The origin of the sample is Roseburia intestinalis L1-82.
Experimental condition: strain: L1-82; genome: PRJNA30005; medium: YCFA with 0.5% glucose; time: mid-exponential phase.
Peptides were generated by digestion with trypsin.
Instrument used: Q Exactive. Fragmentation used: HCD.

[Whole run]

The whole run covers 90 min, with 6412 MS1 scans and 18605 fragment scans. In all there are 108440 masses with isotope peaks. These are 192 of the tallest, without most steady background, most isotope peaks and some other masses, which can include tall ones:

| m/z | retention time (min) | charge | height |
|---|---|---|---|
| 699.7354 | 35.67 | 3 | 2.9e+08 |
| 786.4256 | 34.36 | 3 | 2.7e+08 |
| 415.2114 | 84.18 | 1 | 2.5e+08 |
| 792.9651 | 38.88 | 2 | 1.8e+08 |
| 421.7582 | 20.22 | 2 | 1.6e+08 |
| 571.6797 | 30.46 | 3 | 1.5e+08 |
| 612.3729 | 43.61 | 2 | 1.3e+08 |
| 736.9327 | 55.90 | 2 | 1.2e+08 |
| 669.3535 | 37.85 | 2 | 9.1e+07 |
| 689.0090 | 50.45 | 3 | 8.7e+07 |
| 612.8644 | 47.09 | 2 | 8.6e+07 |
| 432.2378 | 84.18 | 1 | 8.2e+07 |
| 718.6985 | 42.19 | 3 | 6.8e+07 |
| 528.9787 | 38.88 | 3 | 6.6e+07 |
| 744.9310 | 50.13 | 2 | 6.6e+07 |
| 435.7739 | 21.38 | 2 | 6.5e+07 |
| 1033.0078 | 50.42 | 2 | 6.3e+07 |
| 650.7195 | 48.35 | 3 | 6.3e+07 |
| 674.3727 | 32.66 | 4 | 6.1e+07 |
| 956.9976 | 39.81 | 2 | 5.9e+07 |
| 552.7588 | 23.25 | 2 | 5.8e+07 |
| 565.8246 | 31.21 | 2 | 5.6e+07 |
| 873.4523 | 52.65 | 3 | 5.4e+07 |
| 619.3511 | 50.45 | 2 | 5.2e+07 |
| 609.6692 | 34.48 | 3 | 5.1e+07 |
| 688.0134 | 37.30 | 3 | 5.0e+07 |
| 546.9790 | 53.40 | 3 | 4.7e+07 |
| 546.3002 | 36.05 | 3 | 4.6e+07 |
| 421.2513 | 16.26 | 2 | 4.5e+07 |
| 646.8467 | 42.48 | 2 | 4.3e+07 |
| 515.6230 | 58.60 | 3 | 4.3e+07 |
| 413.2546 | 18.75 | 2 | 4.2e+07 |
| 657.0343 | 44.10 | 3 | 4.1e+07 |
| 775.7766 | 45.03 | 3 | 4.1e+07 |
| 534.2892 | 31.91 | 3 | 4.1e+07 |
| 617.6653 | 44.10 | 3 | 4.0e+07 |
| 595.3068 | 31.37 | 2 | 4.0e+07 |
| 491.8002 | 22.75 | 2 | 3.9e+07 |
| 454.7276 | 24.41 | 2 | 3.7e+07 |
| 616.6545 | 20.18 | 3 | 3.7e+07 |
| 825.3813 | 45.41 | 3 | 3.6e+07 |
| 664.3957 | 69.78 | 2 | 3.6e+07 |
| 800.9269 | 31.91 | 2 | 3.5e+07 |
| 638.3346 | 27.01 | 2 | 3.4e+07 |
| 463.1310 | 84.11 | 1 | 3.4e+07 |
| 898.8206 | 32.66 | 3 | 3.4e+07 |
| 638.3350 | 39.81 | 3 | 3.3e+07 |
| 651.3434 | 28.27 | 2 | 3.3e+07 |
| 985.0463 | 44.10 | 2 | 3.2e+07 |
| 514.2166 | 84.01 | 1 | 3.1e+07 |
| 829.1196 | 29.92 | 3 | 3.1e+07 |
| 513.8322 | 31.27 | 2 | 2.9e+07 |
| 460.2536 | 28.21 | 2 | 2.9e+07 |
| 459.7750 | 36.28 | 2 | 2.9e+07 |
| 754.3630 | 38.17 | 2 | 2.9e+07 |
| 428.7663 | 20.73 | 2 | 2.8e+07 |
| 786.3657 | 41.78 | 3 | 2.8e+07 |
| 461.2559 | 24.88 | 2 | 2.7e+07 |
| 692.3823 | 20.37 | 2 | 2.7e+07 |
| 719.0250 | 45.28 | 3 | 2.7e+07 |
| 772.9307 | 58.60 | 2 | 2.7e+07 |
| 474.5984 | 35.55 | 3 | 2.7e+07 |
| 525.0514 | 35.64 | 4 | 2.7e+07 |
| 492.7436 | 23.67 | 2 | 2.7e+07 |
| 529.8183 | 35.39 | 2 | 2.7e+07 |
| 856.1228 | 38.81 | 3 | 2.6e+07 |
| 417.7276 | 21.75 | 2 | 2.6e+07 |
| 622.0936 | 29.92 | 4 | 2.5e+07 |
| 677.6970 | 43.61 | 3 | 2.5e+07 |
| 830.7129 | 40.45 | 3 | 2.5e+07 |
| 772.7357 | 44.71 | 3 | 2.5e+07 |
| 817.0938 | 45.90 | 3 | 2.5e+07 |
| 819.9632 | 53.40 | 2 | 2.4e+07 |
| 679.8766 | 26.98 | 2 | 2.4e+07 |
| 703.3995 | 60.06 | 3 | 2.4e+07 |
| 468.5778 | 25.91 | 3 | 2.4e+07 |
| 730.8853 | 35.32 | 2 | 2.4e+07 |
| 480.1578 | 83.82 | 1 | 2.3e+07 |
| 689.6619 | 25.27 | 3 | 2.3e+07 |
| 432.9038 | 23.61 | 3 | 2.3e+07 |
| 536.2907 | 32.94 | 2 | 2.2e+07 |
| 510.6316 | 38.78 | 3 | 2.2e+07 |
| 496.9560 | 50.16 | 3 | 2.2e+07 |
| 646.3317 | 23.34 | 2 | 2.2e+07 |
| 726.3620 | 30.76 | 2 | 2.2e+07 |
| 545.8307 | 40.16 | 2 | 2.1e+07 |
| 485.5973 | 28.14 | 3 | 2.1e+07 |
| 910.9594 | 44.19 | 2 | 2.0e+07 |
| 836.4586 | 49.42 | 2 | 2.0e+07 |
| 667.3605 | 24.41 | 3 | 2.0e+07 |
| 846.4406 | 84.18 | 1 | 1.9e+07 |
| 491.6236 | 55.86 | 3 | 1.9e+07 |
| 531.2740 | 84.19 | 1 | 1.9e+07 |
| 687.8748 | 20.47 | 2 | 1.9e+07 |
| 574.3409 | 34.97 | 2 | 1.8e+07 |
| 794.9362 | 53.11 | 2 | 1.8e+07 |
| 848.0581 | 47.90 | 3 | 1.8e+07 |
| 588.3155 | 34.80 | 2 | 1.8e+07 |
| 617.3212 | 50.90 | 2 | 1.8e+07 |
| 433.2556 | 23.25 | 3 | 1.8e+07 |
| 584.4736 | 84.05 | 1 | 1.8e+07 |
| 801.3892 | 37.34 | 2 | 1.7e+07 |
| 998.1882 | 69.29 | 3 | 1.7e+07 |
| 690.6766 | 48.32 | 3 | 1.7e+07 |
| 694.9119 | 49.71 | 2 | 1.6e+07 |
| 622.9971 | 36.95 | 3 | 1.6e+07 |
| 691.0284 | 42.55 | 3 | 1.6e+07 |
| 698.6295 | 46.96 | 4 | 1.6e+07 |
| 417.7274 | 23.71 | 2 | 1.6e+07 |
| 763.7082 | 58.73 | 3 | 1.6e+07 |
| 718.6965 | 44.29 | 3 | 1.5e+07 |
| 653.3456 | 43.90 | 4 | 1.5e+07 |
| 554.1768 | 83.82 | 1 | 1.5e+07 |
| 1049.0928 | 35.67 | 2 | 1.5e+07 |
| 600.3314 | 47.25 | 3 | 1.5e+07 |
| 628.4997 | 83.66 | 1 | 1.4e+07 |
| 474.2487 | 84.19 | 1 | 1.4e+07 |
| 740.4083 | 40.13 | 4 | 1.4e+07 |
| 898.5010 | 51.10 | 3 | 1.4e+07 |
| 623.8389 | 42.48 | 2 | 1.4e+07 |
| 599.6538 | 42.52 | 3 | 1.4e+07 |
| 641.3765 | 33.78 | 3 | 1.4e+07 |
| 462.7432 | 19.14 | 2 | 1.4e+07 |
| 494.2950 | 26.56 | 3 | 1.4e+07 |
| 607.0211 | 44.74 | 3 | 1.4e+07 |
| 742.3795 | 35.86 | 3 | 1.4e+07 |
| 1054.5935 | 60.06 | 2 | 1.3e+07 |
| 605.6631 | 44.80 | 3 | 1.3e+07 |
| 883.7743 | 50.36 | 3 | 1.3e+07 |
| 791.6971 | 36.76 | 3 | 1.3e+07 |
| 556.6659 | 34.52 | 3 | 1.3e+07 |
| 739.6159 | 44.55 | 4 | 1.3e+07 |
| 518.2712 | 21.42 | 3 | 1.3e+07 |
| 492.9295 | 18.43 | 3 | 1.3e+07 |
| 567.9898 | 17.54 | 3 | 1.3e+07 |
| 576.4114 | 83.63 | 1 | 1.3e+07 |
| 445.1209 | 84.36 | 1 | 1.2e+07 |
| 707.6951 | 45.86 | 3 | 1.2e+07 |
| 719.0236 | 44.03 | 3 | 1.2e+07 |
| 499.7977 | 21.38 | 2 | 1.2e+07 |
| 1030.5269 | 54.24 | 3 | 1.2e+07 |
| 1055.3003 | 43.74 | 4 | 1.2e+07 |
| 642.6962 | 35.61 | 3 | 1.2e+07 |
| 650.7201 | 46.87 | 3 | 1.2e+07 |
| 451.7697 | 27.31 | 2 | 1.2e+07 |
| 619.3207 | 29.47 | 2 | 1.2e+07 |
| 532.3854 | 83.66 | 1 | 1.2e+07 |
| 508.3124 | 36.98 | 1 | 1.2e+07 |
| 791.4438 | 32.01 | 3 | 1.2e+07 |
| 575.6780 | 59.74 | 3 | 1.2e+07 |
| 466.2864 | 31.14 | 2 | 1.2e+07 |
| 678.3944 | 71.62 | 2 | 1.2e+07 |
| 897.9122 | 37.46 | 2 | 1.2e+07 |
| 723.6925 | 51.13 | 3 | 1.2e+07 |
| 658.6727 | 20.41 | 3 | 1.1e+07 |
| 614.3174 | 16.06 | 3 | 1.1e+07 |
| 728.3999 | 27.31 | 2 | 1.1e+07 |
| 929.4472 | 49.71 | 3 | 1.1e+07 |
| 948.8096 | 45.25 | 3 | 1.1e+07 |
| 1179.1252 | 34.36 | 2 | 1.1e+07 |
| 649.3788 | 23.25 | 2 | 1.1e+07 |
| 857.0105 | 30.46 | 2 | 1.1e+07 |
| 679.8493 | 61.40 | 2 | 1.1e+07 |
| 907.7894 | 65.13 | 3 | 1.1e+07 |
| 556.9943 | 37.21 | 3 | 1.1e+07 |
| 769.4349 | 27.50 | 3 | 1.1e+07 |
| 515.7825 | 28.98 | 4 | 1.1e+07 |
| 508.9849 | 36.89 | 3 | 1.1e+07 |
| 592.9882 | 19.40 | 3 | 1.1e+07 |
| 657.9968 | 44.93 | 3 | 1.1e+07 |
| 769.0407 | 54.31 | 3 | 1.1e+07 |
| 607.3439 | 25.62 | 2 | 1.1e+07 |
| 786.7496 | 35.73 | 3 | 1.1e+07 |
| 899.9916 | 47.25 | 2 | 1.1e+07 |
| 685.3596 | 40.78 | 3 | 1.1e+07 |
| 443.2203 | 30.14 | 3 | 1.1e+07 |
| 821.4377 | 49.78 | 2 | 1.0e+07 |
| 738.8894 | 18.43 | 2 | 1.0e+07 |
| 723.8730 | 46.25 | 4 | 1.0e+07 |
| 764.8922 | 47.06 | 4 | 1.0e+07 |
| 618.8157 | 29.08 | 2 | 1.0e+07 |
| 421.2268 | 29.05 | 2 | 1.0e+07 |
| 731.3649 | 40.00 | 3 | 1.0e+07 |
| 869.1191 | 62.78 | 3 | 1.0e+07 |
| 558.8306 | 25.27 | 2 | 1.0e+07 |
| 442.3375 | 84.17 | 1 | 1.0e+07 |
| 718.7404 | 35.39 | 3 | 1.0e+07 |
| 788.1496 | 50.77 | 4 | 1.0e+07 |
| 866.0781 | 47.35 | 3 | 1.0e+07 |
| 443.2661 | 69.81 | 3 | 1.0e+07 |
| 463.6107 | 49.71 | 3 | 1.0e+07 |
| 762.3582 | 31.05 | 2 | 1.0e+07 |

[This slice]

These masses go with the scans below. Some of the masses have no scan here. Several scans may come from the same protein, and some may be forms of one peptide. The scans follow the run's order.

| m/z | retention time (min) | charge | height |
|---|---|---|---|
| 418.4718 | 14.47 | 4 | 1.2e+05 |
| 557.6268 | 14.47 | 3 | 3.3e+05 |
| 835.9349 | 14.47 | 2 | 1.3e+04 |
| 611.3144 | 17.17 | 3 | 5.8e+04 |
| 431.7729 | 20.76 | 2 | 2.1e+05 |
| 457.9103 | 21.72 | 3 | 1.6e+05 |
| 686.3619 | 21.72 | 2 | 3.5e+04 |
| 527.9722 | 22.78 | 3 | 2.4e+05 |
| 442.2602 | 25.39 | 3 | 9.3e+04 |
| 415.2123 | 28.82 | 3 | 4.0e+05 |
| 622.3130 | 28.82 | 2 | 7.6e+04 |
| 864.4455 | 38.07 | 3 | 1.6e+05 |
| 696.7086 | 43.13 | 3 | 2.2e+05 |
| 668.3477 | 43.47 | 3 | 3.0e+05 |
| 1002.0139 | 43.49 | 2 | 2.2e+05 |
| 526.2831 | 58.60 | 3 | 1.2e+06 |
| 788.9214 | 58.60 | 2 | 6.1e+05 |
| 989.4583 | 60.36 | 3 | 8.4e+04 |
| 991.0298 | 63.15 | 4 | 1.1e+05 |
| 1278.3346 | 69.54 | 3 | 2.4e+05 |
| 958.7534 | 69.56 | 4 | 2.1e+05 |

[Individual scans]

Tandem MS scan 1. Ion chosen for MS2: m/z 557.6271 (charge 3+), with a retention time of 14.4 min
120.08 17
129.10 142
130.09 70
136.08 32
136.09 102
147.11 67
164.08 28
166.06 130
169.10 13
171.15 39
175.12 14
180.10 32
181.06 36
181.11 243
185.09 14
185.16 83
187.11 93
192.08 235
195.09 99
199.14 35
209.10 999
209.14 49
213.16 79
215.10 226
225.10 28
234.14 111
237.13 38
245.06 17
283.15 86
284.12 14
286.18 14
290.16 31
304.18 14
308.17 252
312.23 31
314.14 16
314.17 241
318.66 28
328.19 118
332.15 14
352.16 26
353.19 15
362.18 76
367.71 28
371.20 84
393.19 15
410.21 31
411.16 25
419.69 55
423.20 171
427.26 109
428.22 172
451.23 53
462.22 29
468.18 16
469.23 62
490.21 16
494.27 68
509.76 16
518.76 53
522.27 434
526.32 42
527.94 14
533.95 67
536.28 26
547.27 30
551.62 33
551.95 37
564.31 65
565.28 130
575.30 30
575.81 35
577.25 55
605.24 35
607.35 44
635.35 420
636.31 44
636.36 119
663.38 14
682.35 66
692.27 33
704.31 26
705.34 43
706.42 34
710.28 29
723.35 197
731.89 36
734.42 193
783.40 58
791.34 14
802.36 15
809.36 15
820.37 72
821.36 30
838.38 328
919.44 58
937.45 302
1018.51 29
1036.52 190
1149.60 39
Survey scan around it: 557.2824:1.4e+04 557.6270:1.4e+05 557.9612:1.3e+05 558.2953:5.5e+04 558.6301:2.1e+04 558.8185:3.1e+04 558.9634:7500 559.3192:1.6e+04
Peptide: AHVDVIVVDSAHGHSK (99%)
Protein: Inosine-5'-monophosphate dehydrogenase (guaB, C7GAD8)
Fragment matches:
y1-H2O 129.10
y1-NH3 130.09
y1 147.11
internal VV-CO 171.15
a2 181.11
internal VI-CO 185.16
internal VD-CO 187.11
internal HG 195.09
internal VV 199.14
b2 209.10
internal HV-CO 209.14
internal VI 213.16
internal VD 215.10
internal HS 225.10
y2 234.14
internal HV 237.13
y5(2+) 283.15
b3-H2O 290.16
b3 308.17
internal VIV 312.23
internal VDV 314.17
y6(2+) 318.66
internal DVI 328.19
internal HGH 332.15
internal HVD 352.16
y3-H2O 353.19
y7(2+) 362.18
b7(2+) 367.71
y3 371.20
y4-H2O 410.21
internal DSAH 411.16
y8(2+) 419.69
b4 423.20
internal VDVI 427.26
y4 428.22
internal HVDV 451.23
y9(2+) 469.23
a5 494.27
y10-H2O(2+) 509.76
y10(2+) 518.76
b5 522.27
y15(3+) 533.95
y5-H2O 547.27
precursor-H2O(3+) 551.62
precursor-NH3(3+) 551.95
y5 565.28
y11(2+) 575.30
y11(2+) isotope 575.81
a6 607.35
b6 635.35
y6 636.31
y13(2+) 682.35
y7-H2O 705.34
a7 706.42
y7 723.35
y14(2+) 731.89
b7 734.42
y8-H2O 820.37
y8-NH3 821.36
y8 838.38
y9-H2O 919.44
y9 937.45
y10-H2O 1018.51
y10 1036.52
y11 1149.60

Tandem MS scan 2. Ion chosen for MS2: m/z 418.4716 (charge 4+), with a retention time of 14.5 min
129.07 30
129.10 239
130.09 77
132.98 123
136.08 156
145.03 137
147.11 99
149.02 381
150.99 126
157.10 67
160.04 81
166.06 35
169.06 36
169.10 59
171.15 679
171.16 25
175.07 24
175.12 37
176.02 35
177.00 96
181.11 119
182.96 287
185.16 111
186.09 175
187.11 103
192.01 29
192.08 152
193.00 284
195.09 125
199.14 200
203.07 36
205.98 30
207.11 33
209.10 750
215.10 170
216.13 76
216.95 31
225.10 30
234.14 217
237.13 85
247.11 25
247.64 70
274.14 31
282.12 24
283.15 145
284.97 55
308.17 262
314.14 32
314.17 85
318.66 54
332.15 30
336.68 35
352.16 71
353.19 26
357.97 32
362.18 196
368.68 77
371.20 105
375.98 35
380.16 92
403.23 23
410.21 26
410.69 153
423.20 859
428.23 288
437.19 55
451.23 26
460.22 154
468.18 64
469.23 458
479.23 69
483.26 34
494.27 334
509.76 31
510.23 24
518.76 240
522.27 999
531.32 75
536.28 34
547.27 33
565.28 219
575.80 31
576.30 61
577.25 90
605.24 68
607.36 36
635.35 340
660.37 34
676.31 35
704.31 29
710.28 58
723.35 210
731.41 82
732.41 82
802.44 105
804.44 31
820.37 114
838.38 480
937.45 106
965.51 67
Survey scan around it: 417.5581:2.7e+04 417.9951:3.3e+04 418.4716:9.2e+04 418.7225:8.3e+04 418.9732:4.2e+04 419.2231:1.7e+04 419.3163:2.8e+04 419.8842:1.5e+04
The same neutral mass as scan 1, in a different charge state and at about the same time. The peaks in common include that scan's y5(2+), y6(2+), y7, y7(2+), y8, y9, y9(2+) and y10(2+).
Peptide: AHVDVIVVDSAHGHSK (99%)
Protein: Inosine-5'-monophosphate dehydrogenase (guaB, C7GAD8)
Fragment matches:
y1-H2O 129.10
y1-NH3 130.09
y1 147.11
internal VV-CO 171.15
internal DS-CO 175.07
a2 181.11
internal VD-CO 187.11
internal HG 195.09
internal VV 199.14
internal DS 203.07
b2 209.10
internal VD 215.10
y2-H2O 216.13
internal HS 225.10
y2 234.14
internal HV 237.13
y5-H2O(2+) 274.14
internal GHS 282.12
y5(2+) 283.15
b3 308.17
internal VDV 314.17
y6(2+) 318.66
internal HGH 332.15
internal HVD 352.16
y3-H2O 353.19
y7(2+) 362.18
y3 371.20
y4-H2O 410.21
y8-H2O(2+) 410.69
b4 423.20
y4 428.23
internal HVDV 451.23
y9-H2O(2+) 460.22
y9(2+) 469.23
a5 494.27
y10-H2O(2+) 509.76
y10(2+) 518.76
b5 522.27
y5-H2O 547.27
y5 565.28
a6 607.36
b6 635.35
y7 723.35
y8-H2O 820.37
y8 838.38
y9 937.45

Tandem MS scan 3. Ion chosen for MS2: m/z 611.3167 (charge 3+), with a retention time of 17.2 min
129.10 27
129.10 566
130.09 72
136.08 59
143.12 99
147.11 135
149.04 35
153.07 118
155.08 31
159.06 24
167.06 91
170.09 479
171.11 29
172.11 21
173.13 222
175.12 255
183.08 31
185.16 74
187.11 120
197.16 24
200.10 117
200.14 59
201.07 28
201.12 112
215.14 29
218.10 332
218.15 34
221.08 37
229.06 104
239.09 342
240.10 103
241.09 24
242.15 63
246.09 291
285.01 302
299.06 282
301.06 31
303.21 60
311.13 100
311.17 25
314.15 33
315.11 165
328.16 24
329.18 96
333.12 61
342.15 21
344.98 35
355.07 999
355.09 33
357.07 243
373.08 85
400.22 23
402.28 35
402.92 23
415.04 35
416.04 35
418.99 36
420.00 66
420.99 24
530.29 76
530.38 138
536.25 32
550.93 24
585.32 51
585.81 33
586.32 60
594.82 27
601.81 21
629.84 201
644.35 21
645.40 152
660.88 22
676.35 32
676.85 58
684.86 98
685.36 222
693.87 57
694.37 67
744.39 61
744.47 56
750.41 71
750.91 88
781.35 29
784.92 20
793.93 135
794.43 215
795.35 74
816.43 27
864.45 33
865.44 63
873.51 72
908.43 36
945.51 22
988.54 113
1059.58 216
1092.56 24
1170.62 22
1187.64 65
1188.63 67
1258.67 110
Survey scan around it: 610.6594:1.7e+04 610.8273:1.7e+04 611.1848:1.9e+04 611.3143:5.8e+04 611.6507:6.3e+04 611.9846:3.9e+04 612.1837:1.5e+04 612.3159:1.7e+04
Peptide: NMSIQAQADEVDKVKR (99%)
Protein: Inosine-5'-monophosphate dehydrogenase (guaB, C7GAD8)
Fragment matches:
y1 175.12
a2 218.10
b2-NH3 229.06
b2 246.09
y2 303.21
internal SIQ-H2O 311.17
b3-H2O 315.11
internal QAQ 328.16
internal SIQ 329.18
b3 333.12
internal SIQA 400.22
y3 402.28
y9(2+) 530.29
y4 530.38
y10-NH3(2+) 585.81
y11(2+) 629.84
y5 645.40
y12-H2O(2+) 684.86
y12-NH3(2+) 685.36
y12(2+) 693.87
y12(2+) isotope 694.37
y6 744.47
y13(2+) 750.41
y13(2+) isotope 750.91
y14-H2O(2+) 784.92
y14(2+) 793.93
y14(2+) isotope 794.43
y7 873.51
y8 988.54
y9 1059.58
y10 1187.64
y11 1258.67

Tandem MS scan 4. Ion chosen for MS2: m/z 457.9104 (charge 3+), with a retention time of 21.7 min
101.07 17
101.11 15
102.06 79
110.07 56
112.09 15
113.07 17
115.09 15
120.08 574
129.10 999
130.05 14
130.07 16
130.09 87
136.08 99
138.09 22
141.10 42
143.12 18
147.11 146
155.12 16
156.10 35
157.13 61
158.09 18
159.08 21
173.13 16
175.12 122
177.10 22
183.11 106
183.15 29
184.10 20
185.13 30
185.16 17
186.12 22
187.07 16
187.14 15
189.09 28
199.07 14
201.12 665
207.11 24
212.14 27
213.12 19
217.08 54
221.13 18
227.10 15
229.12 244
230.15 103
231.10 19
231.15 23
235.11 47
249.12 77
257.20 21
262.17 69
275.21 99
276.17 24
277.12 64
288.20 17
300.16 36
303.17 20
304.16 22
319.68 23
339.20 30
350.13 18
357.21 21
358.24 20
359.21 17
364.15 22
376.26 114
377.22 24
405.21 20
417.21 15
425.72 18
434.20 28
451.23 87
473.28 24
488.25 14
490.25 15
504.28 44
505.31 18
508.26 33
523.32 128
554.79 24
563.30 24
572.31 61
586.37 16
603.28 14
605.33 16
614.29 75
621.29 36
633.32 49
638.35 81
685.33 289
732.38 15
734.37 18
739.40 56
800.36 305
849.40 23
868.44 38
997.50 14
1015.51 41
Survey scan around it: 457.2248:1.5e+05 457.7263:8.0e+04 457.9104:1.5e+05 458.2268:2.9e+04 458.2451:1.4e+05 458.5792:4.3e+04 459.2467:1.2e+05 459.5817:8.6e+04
Peptide: DLKFETDFTKK (99%)
Protein: Inosine-5'-monophosphate dehydrogenase (guaB, C7GAD8)
Fragment matches:
Imm-K 101.11
Imm-E 102.06
Imm-F 120.08
y1-H2O 129.10
y1-NH3 130.09
y1 147.11
internal TD-CO 189.09
internal TD-H2O 199.07
a2 201.12
internal TK-H2O 212.14
internal TD 217.08
internal FT-CO 221.13
b2 229.12
internal TK 230.15
internal ET 231.10
internal FT 249.12
y2-H2O 257.20
y4(2+) 262.17
y2 275.21
internal KF 276.17
internal FE 277.12
y5(2+) 319.68
b3-H2O 339.20
b3 357.21
y3-H2O 358.24
internal FTK-H2O 359.21
internal TDF 364.15
y3 376.26
internal FTK 377.22
internal KFE 405.21
y7-H2O(2+) 425.72
b4 504.28
y4-H2O 505.31
y8(2+) 508.26
y4 523.32
y9-H2O(2+) 563.30
y9(2+) 572.31
a5 605.33
b5 633.32
y5 638.35
b6 734.37
y6 739.40
b7 849.40
y7 868.44
y8-H2O 997.50
y8 1015.51

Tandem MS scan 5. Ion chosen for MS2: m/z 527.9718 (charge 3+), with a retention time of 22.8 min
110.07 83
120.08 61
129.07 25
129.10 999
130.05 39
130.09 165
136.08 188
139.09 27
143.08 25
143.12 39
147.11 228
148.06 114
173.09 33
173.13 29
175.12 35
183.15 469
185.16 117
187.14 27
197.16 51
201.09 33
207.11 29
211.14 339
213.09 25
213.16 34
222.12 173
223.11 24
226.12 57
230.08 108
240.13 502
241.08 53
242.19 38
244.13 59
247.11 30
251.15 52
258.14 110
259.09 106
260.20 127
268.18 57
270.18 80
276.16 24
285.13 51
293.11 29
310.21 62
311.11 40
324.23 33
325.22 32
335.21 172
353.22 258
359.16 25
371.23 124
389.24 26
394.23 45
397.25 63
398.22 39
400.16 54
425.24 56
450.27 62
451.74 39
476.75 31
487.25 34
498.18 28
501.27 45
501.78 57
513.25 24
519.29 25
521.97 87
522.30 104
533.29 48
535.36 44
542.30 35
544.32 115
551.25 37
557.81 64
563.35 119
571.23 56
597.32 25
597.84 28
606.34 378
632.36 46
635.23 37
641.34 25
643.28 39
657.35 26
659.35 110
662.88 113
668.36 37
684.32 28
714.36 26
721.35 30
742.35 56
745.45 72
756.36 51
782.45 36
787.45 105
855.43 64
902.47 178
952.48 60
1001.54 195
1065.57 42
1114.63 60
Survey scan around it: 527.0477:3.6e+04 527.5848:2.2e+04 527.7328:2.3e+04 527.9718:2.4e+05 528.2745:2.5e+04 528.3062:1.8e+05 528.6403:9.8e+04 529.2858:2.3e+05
Peptide: EKLPIVDKDFHLK (99%)
Protein: Inosine-5'-monophosphate dehydrogenase (guaB, C7GAD8)
Fragment matches:
Imm-H 110.07
Imm-F 120.08
y1-H2O 129.10
y1-NH3 130.09
y1 147.11
internal LP-CO 183.15
internal IV-CO 185.16
internal LP 211.14
internal IV 213.16
b2-H2O 240.13
y2-H2O 242.19
internal DK 244.13
internal HL 251.15
b2 258.14
y2 260.20
internal FH 285.13
internal PIV 310.21
internal LPI 324.23
b3-H2O 353.22
internal DKD 359.16
b3 371.23
y6(2+) 394.23
y3 397.25
internal FHL 398.22
internal DFH 400.16
internal PIVD 425.24
b4-H2O 450.27
y7(2+) 451.74
y8(2+) 501.27
y8(2+) isotope 501.78
internal DFHL 513.25
precursor-H2O(3+) 521.97
precursor-H2O(3+) isotope 522.30
y4 544.32
y9(2+) 557.81
b5-H2O 563.35
y10(2+) 606.34
y5-H2O 641.34
y5 659.35
y11(2+) 662.88
internal PIVDKD 668.36
y6 787.45
y7 902.47
y8 1001.54
y9 1114.63

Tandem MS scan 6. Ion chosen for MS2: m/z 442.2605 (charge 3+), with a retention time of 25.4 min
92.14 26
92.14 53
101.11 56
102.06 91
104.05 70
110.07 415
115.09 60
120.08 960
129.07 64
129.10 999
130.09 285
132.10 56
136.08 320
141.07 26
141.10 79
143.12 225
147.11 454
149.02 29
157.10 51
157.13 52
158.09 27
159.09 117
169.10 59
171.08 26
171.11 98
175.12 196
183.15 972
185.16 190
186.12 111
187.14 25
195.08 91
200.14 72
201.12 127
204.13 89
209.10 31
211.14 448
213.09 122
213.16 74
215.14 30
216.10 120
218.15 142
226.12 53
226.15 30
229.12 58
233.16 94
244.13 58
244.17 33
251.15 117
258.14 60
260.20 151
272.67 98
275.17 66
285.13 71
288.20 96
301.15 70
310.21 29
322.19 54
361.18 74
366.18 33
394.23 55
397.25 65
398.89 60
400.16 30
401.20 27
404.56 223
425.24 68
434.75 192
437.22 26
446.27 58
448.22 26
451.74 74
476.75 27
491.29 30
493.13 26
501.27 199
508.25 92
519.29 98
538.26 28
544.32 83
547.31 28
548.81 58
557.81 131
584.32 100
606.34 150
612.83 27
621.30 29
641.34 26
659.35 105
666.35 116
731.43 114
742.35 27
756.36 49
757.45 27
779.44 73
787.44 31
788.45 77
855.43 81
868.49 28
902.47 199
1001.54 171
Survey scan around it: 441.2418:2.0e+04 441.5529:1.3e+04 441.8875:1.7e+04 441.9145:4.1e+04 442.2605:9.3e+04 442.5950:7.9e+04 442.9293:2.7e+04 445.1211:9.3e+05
Relative to scan 5, this peptide measures about 257.13 Da lighter. The peaks in common include that scan's y6, y6(2+), y7, y7(2+), y8, y8(2+), y9(2+) and y10(2+).
Peptide: LPIVDKDFHLK (99%)
Protein: Inosine-5'-monophosphate dehydrogenase (guaB, C7GAD8)
Fragment matches:
Imm-K 101.11
Imm-H 110.07
Imm-F 120.08
y1-H2O 129.10
y1-NH3 130.09
y1 147.11
a2 183.15
internal IV-CO 185.16
b2 211.14
internal IV 213.16
internal DK 244.13
internal HL 251.15
y2 260.20
y4(2+) 272.67
internal FH 285.13
internal PIV 310.21
y6(2+) 394.23
y3 397.25
internal DFH 400.16
y10(3+) 404.56
internal PIVD 425.24
y7(2+) 451.74
y8(2+) 501.27
y4 544.32
y9-H2O(2+) 548.81
y9(2+) 557.81
y10(2+) 606.34
y5-H2O 641.34
y5 659.35
y6 787.44
y7 902.47
y8 1001.54

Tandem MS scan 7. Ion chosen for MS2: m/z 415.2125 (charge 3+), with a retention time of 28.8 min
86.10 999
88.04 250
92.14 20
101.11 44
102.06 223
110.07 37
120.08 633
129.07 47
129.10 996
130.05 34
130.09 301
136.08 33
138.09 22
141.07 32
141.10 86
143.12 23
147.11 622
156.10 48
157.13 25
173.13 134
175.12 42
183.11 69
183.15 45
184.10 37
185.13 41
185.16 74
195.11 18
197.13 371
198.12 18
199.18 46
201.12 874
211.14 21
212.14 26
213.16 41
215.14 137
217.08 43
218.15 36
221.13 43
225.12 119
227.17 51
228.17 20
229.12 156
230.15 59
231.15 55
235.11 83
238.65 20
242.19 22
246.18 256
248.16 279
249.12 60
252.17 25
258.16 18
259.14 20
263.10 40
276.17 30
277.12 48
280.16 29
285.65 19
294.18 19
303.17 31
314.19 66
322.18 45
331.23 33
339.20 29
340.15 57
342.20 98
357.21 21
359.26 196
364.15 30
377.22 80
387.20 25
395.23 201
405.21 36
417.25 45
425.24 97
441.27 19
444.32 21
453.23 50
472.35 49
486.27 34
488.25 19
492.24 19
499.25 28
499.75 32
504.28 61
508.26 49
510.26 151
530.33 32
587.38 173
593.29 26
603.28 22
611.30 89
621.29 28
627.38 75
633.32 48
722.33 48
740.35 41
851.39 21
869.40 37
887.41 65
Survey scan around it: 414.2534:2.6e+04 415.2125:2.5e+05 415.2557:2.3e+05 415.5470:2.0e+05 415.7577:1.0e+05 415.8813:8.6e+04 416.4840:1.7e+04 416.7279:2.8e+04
Against scan 4, this peptide measures about 128.09 Da lighter. Shared peaks include that scan's b2, b3, b4, b5 and y1. Shifted by that mass, divided by the ion's charge: that scan's y3 to 248.16 (y2 here), y4 to 395.23 (y3 here), y4(2+) to 198.12 (y3(2+) here), y5 to 510.26 (y4 here), y6 to 611.30 (y5 here).
Peptide: DLKFETDFTK (99%)
Protein: Inosine-5'-monophosphate dehydrogenase (guaB, C7GAD8)
Fragment matches:
Imm-L/I 86.10
a1 88.04
Imm-K 101.11
Imm-E 102.06
Imm-F 120.08
y1-H2O 129.10
y1-NH3 130.09
y1 147.11
y3(2+) 198.12
a2 201.12
internal TD 217.08
internal FT-CO 221.13
b2 229.12
y2-H2O 230.15
internal DF-CO 235.11
internal LK 242.19
y2 248.16
internal FT 249.12
internal DF 263.10
internal KF 276.17
internal FE 277.12
b3-H2O 339.20
b3 357.21
internal TDF 364.15
y3-H2O 377.22
internal KFE-H2O 387.20
y3 395.23
internal KFE 405.21
b4-H2O 486.27
y4-H2O 492.24
y8-H2O(2+) 499.25
y8-NH3(2+) 499.75
b4 504.28
y8(2+) 508.26
y4 510.26
y5-H2O 593.29
y5 611.30
b5 633.32
y6-H2O 722.33
y6 740.35
y7-H2O 869.40
y7 887.41

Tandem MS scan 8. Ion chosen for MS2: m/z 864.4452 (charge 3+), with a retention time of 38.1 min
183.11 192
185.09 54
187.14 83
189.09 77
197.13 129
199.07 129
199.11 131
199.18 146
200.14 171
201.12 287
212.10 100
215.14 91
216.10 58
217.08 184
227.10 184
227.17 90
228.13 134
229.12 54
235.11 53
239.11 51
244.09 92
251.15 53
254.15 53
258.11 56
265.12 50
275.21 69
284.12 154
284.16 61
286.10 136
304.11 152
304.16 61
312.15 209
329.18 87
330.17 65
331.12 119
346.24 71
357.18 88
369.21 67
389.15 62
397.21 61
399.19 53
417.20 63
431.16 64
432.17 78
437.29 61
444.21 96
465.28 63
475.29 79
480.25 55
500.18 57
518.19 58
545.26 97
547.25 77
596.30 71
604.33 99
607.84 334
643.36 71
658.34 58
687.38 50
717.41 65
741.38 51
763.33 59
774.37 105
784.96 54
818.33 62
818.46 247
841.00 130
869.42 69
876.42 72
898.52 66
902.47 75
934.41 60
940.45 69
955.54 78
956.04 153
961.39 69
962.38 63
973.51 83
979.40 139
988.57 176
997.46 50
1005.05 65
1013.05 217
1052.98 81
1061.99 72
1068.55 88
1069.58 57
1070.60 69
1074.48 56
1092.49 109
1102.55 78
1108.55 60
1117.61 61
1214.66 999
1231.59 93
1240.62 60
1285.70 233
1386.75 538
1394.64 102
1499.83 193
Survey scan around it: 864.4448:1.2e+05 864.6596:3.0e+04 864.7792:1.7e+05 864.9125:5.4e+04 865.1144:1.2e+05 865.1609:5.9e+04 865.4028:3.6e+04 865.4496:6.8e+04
Peptide: ISESMTSENLITAPEGITLEEAKK (99%)
Protein: Inosine-5'-monophosphate dehydrogenase (guaB, C7GAD8)
Fragment matches:
b2-H2O 183.11
internal IT-CO 187.14
internal TS 189.09
internal IT-H2O 197.13
internal SE-H2O 199.07
internal PE-CO 199.11
internal LI-CO 199.18
internal AK 200.14
b2 201.12
internal IT 215.14
internal EN-CO 216.10
internal SE 217.08
internal PE 227.10
internal LI 227.17
internal NL 228.13
internal EN 244.09
y2 275.21
internal PEG 284.12
internal SES-H2O 286.10
internal SES 304.11
b3-H2O 312.15
internal EAK 329.18
b3 330.17
internal SEN 331.12
y3 346.24
internal ENL 357.18
internal PEGI 397.21
b4-H2O 399.19
b4 417.20
internal TSEN 432.17
internal SENL 444.21
y4 475.29
y5 604.33
y11(2+) 607.84
y12(2+) 643.36
y6 717.41
y7 818.46
b9-H2O 961.39
b9-NH3 962.38
b9 979.40
y9 988.57
b10-H2O 1074.48
b10 1092.49
y10 1117.61
y11 1214.66
y12 1285.70
y13 1386.75
y14 1499.83

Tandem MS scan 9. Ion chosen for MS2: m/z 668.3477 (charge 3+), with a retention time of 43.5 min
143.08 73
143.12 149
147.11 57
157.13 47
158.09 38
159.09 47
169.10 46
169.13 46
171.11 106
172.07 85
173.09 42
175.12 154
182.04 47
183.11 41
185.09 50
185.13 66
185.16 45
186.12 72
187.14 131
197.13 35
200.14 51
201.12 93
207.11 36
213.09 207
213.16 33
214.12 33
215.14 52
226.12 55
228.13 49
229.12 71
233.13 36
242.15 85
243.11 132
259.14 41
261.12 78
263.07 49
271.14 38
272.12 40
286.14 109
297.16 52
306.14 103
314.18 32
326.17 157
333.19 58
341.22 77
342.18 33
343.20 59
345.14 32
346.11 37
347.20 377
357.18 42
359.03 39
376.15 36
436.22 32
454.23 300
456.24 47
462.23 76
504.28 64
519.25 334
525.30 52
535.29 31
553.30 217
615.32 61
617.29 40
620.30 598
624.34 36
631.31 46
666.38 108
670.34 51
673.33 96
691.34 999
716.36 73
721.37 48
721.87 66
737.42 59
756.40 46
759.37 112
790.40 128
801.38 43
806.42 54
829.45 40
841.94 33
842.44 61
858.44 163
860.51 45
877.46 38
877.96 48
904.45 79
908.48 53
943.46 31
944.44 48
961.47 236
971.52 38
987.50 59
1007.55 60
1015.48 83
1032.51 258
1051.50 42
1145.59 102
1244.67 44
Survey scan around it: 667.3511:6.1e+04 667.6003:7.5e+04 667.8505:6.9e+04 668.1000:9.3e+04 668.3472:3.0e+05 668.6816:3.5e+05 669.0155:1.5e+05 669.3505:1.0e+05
Peptide: AAYPDLQVIAGNVATGDATR (99%)
Protein: Inosine-5'-monophosphate dehydrogenase (guaB, C7GAD8)
Fragment matches:
b2 143.08
internal VA-CO 143.12
internal IA-CO 157.13
y1-NH3 158.09
internal VA 171.11
internal GN 172.07
internal AT 173.09
y1 175.12
internal PD-CO 185.09
internal IA 185.13
internal VI-CO 185.16
internal NV-CO 186.12
internal QV-CO 200.14
internal DL-CO 201.12
internal PD 213.09
internal VI 213.16
internal NV 214.12
internal QV 228.13
internal DL 229.12
internal YP-CO 233.13
internal LQ 242.15
internal AGN 243.11
y2-NH3 259.14
internal YP 261.12
internal GNV 271.14
b3 306.14
internal PDL 326.17
internal LQV 341.22
internal AGNV 342.18
internal ATGD 345.14
y3 347.20
internal DLQ 357.18
internal YPD 376.15
internal PDLQ 454.23
internal DLQV 456.24
y4 462.23
y5 519.25
internal PDLQV 553.30
y6 620.30
b6 631.31
internal PDLQVI 666.38
y7-H2O 673.33
y7 691.34
b7 759.37
y8 790.40
b8 858.44
y9 904.45
y10-H2O 943.46
y10-NH3 944.44
y10 961.47
b9 971.52
y11-NH3 1015.48
y11 1032.51
y12 1145.59
y13 1244.67

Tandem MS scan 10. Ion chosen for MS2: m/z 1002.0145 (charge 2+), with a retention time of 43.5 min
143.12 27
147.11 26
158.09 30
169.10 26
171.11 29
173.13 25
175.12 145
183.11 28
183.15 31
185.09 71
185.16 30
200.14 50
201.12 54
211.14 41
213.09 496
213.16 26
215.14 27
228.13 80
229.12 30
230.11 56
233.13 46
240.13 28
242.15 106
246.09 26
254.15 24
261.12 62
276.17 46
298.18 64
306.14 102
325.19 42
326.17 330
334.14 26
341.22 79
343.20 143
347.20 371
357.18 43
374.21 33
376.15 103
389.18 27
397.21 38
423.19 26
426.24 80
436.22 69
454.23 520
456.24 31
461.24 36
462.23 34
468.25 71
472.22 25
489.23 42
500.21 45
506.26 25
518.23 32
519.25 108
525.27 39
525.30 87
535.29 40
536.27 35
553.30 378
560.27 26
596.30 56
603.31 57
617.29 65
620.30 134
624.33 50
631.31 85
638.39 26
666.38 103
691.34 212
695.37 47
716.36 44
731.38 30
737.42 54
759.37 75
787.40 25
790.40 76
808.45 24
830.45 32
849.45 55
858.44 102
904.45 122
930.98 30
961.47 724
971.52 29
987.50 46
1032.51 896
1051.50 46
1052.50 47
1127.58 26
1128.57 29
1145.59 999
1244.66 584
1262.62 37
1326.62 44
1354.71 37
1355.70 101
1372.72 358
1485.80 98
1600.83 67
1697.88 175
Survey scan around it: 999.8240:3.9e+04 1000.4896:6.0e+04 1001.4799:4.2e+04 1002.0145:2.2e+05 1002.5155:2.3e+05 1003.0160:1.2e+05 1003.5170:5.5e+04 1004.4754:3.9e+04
The same neutral mass as scan 9, in a different charge state and at about the same time. Recurring here: that scan's y6, y7, y8, y9, y10, y11, y12 and y13.
Peptide: AAYPDLQVIAGNVATGDATR (99%)
Protein: Inosine-5'-monophosphate dehydrogenase (guaB, C7GAD8)
Fragment matches:
internal VA-CO 143.12
y1-NH3 158.09
internal VA 171.11
y1 175.12
internal PD-CO 185.09
internal VI-CO 185.16
internal QV-CO 200.14
internal DL-CO 201.12
internal PD 213.09
internal VI 213.16
internal QV 228.13
internal DL 229.12
internal ATG 230.11
internal YP-CO 233.13
internal LQ 242.15
internal YP 261.12
y2 276.17
b3 306.14
internal PDL 326.17
internal LQV 341.22
y3 347.20
internal DLQ 357.18
internal YPD 376.15
internal PDLQ 454.23
internal DLQV 456.24
y4 462.23
internal YPDL 489.23
b5-H2O 500.21
b5 518.23
y5 519.25
internal PDLQV 553.30
a6 603.31
y6 620.30
b6 631.31
internal PDLQVI 666.38
y7 691.34
a7 731.38
b7 759.37
y8 790.40
a8 830.45
y17(2+) 849.45
b8 858.44
y9 904.45
y18(2+) 930.98
y10 961.47
b9 971.52
y11 1032.51
y12-H2O 1127.58
y12-NH3 1128.57
y12 1145.59
y13 1244.66
y14-H2O 1354.71
y14-NH3 1355.70
y14 1372.72
y15 1485.80
y16 1600.83
y17 1697.88

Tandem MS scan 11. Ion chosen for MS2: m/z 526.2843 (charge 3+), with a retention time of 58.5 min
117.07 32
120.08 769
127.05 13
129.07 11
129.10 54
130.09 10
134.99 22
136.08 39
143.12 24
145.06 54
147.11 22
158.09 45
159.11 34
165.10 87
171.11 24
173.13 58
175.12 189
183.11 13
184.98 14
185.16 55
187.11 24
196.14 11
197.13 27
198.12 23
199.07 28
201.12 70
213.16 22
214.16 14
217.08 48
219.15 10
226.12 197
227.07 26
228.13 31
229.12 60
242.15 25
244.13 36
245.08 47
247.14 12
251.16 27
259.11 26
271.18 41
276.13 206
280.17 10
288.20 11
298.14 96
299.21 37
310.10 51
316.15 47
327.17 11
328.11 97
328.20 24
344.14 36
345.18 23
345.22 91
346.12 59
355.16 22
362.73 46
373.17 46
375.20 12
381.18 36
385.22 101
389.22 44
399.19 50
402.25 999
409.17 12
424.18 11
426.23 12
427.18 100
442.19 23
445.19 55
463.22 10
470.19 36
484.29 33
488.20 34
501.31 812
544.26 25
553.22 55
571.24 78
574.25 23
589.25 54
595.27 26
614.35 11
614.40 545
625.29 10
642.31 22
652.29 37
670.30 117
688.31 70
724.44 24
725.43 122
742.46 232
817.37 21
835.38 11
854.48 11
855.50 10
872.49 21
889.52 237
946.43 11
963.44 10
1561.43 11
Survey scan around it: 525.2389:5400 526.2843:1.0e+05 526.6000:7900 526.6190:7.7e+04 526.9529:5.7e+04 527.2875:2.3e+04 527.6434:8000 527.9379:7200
Peptide: GSVEDTVFQLVGGIR (99%)
Protein: Inosine-5'-monophosphate dehydrogenase (guaB, C7GAD8)
Fragment matches:
a2 117.07
Imm-F 120.08
b2-H2O 127.05
internal GI-CO 143.12
b2 145.06
y1-NH3 158.09
internal SV-CO 159.11
internal GI 171.11
internal TV-CO 173.13
y1 175.12
internal TV-H2O 183.11
internal LV-CO 185.16
internal SV 187.11
internal DT-H2O 199.07
internal TV 201.12
internal LV 213.16
internal QL-CO 214.16
internal DT 217.08
internal VF-CO 219.15
b3-H2O 226.12
internal ED-H2O 227.07
internal GGI 228.13
internal VE 229.12
internal QL 242.15
b3 244.13
internal ED 245.08
internal VF 247.14
y5(2+) 251.16
y2-NH3 271.18
internal FQ 276.13
y2 288.20
internal SVE-H2O 298.14
internal SVE 316.15
internal EDT-H2O 328.11
y3-NH3 328.20
internal VED 344.14
a4 345.18
y3 345.22
internal EDT 346.12
b4-H2O 355.16
b4 373.17
internal VFQ 375.20
y4-NH3 385.22
internal FQL 389.22
y4 402.25
internal VEDT 445.19
internal DTVF 463.22
b5-H2O 470.19
y5-NH3 484.29
b5 488.20
y5 501.31
b6-H2O 571.24
b6 589.25
y6 614.40
b7-H2O 670.30
b7 688.31
y7-NH3 725.43
y7 742.46
b8-H2O 817.37
b8 835.38
y8-NH3 872.49
y8 889.52
b9 963.44

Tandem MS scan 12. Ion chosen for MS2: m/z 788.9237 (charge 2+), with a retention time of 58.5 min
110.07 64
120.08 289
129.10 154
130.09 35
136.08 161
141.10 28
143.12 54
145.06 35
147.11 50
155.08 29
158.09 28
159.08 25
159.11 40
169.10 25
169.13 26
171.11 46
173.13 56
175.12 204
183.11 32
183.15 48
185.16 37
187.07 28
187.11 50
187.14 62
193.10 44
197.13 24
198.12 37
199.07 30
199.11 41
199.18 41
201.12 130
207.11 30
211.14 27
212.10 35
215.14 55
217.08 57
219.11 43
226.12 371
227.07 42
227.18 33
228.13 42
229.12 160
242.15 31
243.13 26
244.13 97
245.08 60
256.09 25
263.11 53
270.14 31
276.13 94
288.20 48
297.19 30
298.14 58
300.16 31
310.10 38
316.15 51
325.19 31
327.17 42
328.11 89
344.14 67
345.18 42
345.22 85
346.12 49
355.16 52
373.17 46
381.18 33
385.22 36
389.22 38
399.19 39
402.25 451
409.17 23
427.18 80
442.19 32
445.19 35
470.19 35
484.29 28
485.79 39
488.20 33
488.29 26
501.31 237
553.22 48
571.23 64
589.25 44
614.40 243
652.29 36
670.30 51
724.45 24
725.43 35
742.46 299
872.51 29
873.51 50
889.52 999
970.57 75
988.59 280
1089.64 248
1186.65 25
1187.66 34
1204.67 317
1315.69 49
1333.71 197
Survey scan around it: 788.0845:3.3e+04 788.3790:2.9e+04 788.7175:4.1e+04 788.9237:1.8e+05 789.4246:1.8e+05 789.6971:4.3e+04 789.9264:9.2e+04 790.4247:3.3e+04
The same neutral mass as scan 11, at another charge and at about the same time. Shared peaks include that scan's y1, y2, y3, y4, y5, y6, y7 and y8.
Peptide: GSVEDTVFQLVGGIR (99%)
Protein: Inosine-5'-monophosphate dehydrogenase (guaB, C7GAD8)
Fragment matches:
Imm-F 120.08
internal GI-CO 143.12
b2 145.06
y1-NH3 158.09
internal SV-CO 159.11
internal SV-H2O 169.10
internal GI 171.11
internal TV-CO 173.13
y1 175.12
internal TV-H2O 183.11
internal SV 187.11
internal DT-H2O 199.07
internal TV 201.12
internal DT 217.08
b3-H2O 226.12
internal ED-H2O 227.07
internal GGI 228.13
internal VE 229.12
internal QL 242.15
b3 244.13
internal ED 245.08
internal FQ 276.13
y2 288.20
internal SVE-H2O 298.14
internal SVE 316.15
internal EDT-H2O 328.11
internal VED 344.14
a4 345.18
y3 345.22
internal EDT 346.12
b4-H2O 355.16
b4 373.17
y4-NH3 385.22
internal FQL 389.22
y4 402.25
internal VEDT 445.19
b5-H2O 470.19
y5-NH3 484.29
b5 488.20
internal VFQL 488.29
y5 501.31
b6-H2O 571.23
b6 589.25
y6 614.40
b7-H2O 670.30
y7-NH3 725.43
y7 742.46
y8 889.52
y9 988.59
y10 1089.64
y11-H2O 1186.65
y11-H2O isotope 1187.66
y11 1204.67
y12-H2O 1315.69
y12 1333.71

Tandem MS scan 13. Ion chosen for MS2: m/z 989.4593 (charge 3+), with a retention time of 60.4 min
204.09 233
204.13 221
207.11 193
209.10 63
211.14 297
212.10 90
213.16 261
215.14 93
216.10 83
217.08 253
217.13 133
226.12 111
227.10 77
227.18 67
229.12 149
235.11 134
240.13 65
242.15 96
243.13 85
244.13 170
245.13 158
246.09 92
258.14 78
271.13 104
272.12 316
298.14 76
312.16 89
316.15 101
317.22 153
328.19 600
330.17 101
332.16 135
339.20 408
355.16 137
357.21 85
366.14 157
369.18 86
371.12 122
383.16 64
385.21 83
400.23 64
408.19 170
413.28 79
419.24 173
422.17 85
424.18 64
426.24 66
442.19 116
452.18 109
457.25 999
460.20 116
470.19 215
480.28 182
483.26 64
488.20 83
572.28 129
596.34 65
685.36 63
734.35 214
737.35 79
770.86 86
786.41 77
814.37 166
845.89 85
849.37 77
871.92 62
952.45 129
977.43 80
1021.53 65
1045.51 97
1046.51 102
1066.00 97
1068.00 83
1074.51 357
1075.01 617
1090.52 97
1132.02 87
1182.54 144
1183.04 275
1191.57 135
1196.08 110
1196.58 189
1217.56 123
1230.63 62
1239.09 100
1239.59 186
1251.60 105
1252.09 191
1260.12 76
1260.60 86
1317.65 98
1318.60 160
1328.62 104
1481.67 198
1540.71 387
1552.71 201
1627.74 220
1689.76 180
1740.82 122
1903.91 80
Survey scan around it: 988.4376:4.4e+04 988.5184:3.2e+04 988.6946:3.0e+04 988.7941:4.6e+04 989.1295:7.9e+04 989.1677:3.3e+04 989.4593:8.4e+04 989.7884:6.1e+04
Peptide: SEN(+0.98)GVITDPFYLSPDHTLQDAEDLMR with an M+2 precursor (90%)
Protein: Inosine-5'-monophosphate dehydrogenase (guaB, C7GAD8)
Fragment matches:
b2 217.08
internal N(+0.98)GV 272.12
internal ITD-H2O 312.16
internal ITD 330.17
y5(2+) 332.16
b4-H2O 371.12
internal N(+0.98)GVI 385.21
internal PFY 408.19
y3 419.24
a5 460.20
b5-H2O 470.19
b5 488.20
y6 734.35
y13(2+) 770.86
y14(2+) 814.37
y7 849.37
y16(2+) 952.45
y8 977.43
y18-NH3(2+) 1066.00
y18(2+) 1074.51
y18(2+) isotope 1075.01
y9 1090.52
y19(2+) 1132.02
y20(2+) 1182.54
y20(2+) isotope 1183.04
y10 1191.57
y21(2+) 1239.09
y21(2+) isotope 1239.59
y11 1328.62
y13 1540.71
y14 1627.74
y15 1740.82

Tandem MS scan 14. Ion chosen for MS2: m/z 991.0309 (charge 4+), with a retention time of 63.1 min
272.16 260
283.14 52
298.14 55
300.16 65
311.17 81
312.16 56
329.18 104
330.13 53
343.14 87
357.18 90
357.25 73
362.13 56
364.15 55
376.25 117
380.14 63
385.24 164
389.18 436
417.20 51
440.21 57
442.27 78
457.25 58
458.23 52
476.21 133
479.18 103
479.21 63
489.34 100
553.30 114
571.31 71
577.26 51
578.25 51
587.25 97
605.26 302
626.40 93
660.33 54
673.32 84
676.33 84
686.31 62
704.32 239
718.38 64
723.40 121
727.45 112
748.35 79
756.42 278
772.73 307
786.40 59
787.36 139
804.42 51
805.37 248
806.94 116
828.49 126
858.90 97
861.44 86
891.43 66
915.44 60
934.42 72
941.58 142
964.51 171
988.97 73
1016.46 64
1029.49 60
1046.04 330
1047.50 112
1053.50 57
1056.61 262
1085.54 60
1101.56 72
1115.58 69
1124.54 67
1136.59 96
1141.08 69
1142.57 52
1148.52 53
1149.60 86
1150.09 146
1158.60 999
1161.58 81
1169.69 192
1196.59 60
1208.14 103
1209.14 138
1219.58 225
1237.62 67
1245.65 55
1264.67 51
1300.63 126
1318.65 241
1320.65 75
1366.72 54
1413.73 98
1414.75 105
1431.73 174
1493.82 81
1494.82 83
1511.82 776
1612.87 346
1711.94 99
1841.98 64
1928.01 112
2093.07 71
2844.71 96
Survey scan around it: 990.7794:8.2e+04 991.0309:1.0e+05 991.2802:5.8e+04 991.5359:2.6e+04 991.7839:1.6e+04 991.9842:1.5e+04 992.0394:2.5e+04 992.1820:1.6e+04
Peptide: GTIIGEGITFDDVLLVPQYSEVTPNMIDLTTHLTKK with an M+2 precursor (99%)
Protein: Inosine-5'-monophosphate dehydrogenase (guaB, C7GAD8)
Fragment matches:
b3 272.16
internal IGE 300.16
internal DDV 330.13
internal PNM 343.14
internal IGEG 357.18
a4 357.25
internal YSE-H2O 362.13
internal TFD 364.15
y3 376.25
internal YSE 380.14
b4 385.24
internal PQY 389.18
internal SEVT 417.20
b5 442.27
internal PQYS 476.21
internal TFDD 479.18
internal YSEV 479.21
y4 489.34
b6-H2O 553.30
b6 571.31
internal PQYSE 605.26
y5 626.40
internal PQYSEV 704.32
b8-H2O 723.40
y6 727.45
y13(2+) 756.42
y20(3+) 772.73
y14(2+) 806.94
y7 828.49
y8 941.58
y17(2+) 964.51
y18(2+) 1046.04
y9 1056.61
y19-NH3(2+) 1101.56
y20-H2O(2+) 1149.60
y20-NH3(2+) 1150.09
y20(2+) 1158.60
y10 1169.69
y21(2+) 1208.14
b12 1219.58
y22(2+) 1264.67
b13 1318.65
b14-H2O 1413.73
b14 1431.73
y13-H2O 1493.82
y13-H2O isotope 1494.82
y13 1511.82
y14 1612.87
y15 1711.94
y17 1928.01

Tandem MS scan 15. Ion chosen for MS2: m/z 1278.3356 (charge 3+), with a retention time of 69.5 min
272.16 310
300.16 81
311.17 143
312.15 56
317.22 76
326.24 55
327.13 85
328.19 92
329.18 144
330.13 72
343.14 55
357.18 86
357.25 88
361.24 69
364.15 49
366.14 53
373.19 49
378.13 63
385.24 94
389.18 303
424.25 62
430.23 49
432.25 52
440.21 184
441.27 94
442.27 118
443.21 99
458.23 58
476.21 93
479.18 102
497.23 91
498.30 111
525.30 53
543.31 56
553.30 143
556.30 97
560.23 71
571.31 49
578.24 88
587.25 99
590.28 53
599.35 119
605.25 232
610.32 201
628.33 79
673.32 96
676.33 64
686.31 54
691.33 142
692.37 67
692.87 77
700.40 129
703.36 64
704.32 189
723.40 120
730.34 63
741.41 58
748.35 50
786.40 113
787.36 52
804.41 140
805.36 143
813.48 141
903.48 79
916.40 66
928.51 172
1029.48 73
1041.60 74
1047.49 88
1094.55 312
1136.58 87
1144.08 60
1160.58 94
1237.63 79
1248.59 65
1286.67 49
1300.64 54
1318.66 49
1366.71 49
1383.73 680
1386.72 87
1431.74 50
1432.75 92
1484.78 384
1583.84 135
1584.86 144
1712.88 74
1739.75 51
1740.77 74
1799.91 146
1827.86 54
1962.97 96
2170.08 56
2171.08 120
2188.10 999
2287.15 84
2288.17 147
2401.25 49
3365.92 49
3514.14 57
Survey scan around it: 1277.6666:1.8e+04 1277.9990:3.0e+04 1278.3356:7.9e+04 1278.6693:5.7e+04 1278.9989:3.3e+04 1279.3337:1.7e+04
Peptide: GTIIGEGITFDDVLLVPQYSEVTPNMIDLTTHLTK with an M+2 precursor (99%)
Protein: Inosine-5'-monophosphate dehydrogenase (guaB, C7GAD8)
Fragment matches:
b3 272.16
internal IGE 300.16
internal VLL 326.24
internal DVL 328.19
internal DDV 330.13
internal PNM 343.14
internal IGEG 357.18
a4 357.25
y3 361.24
internal TFD 364.15
internal FDD 378.13
b4 385.24
internal PQY 389.18
b5-H2O 424.25
internal DVLL 441.27
b5 442.27
internal DDVL 443.21
internal PQYS 476.21
internal TFDD 479.18
y4 498.30
a6 543.31
b6-H2O 553.30
b6 571.31
y5 599.35
internal PQYSE 605.25
b7-H2O 610.32
b7 628.33
y12(2+) 692.37
y12(2+) isotope 692.87
y6 700.40
internal PQYSEV 704.32
b8-H2O 723.40
b8 741.41
y7 813.48
y8 928.51
y9 1041.60
y19(2+) 1094.55
y20(2+) 1144.08
y11 1286.67
b13-H2O 1300.64
b13 1318.66
y12-NH3 1366.71
y12 1383.73
b14 1431.74
b14 isotope 1432.75
y13 1484.78
y14 1583.84
y14 isotope 1584.86
y15 1712.88
y16 1799.91
y17 1962.97
y19-H2O 2170.08
y19-NH3 2171.08
y19 2188.10
y20 2287.15
y20 isotope 2288.17

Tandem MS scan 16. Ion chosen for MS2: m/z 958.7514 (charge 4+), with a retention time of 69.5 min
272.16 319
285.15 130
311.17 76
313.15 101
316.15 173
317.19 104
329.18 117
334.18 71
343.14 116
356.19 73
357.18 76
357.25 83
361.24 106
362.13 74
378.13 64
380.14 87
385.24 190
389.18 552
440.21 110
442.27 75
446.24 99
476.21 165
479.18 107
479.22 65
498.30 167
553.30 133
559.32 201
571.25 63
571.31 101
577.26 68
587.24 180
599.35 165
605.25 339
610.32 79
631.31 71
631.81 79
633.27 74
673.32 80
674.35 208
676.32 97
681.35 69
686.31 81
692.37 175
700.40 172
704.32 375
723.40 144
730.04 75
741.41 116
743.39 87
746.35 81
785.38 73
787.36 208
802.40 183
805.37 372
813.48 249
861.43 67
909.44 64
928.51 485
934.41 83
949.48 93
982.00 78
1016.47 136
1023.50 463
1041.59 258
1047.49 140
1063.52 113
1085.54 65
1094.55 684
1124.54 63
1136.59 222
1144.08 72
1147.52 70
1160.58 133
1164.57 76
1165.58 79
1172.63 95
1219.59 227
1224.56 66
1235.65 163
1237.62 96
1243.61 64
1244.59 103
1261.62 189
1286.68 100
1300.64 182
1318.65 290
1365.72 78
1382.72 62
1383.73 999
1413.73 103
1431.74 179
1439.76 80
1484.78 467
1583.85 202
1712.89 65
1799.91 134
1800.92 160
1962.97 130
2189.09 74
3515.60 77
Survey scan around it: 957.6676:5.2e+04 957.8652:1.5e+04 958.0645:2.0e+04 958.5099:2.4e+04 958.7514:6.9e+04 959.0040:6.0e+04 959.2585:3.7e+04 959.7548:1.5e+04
Peptide: GTIIGEGITFDDVLLVPQYSEVTPNMIDLTTHLTK with an M+1 precursor (99%)
Protein: Inosine-5'-monophosphate dehydrogenase (guaB, C7GAD8)
Fragment matches:
b3 272.16
internal TPN 313.15
internal SEV 316.15
internal PNM 343.14
internal IGEG 357.18
a4 357.25
y3 361.24
internal YSE-H2O 362.13
internal FDD 378.13
internal YSE 380.14
b4 385.24
internal PQY 389.18
b5 442.27
internal PQYS 476.21
internal TFDD 479.18
internal YSEV 479.22
y4 498.30
b6-H2O 553.30
internal PNMID 571.25
b6 571.31
y5 599.35
internal PQYSE 605.25
b7-H2O 610.32
y12(2+) 692.37
y6 700.40
internal PQYSEV 704.32
b8-H2O 723.40
y19(3+) 730.04
b8 741.41
y7 813.48
y8 928.51
y17(2+) 982.00
y9 1041.59
y19-H2O(2+) 1085.54
y19(2+) 1094.55
y20(2+) 1144.08
y10 1172.63
b12 1219.59
y11 1286.68
b13-H2O 1300.64
b13 1318.65
y12-H2O 1365.72
y12 1383.73
b14-H2O 1413.73
b14 1431.74
y13 1484.78
y14 1583.85
y15 1712.89
y16 1799.91
y16 isotope 1800.92
y17 1962.97

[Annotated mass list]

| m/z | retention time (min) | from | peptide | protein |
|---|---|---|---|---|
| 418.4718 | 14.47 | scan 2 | AHVDVIVVDSAHGHSK | guaB |
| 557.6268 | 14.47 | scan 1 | AHVDVIVVDSAHGHSK | guaB |
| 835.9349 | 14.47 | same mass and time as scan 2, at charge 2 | AHVDVIVVDSAHGHSK | guaB |
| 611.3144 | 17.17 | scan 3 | NMSIQAQADEVDKVKR | guaB |
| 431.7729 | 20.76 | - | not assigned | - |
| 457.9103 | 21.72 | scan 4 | DLKFETDFTKK | guaB |
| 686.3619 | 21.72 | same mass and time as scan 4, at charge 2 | DLKFETDFTKK | guaB |
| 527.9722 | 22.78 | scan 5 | EKLPIVDKDFHLK | guaB |
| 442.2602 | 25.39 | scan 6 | LPIVDKDFHLK | guaB |
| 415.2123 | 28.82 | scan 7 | DLKFETDFTK | guaB |
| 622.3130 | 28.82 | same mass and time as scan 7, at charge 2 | DLKFETDFTK | guaB |
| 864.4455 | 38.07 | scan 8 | ISESMTSENLITAPEGITLEEAKK | guaB |
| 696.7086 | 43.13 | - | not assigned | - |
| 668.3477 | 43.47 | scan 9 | AAYPDLQVIAGNVATGDATR | guaB |
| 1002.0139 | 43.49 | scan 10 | AAYPDLQVIAGNVATGDATR | guaB |
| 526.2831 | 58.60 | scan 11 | GSVEDTVFQLVGGIR | guaB |
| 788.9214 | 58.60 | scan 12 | GSVEDTVFQLVGGIR | guaB |
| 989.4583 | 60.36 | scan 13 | SEN(+0.98)GVITDPFYLSPDHTLQDAEDLMR with an M+2 precursor | guaB |
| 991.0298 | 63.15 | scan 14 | GTIIGEGITFDDVLLVPQYSEVTPNMIDLTTHLTKK with an M+2 precursor | guaB |
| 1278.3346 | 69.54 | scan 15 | GTIIGEGITFDDVLLVPQYSEVTPNMIDLTTHLTK with an M+2 precursor | guaB |
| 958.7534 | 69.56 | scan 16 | GTIIGEGITFDDVLLVPQYSEVTPNMIDLTTHLTK with an M+1 precursor | guaB |

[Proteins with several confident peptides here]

- Scans 1, 2, 3, 4, 5, 6, 7, 8, 9, 10, 11, 12, 13, 14, 15 and 16: 12 peptides of Inosine-5'-monophosphate dehydrogenase (guaB, C7GAD8). These scans cover residues 2-37, 73-114, 137-171, 179-191, 238-253, 264-283 and 421-435 of its 484 residues.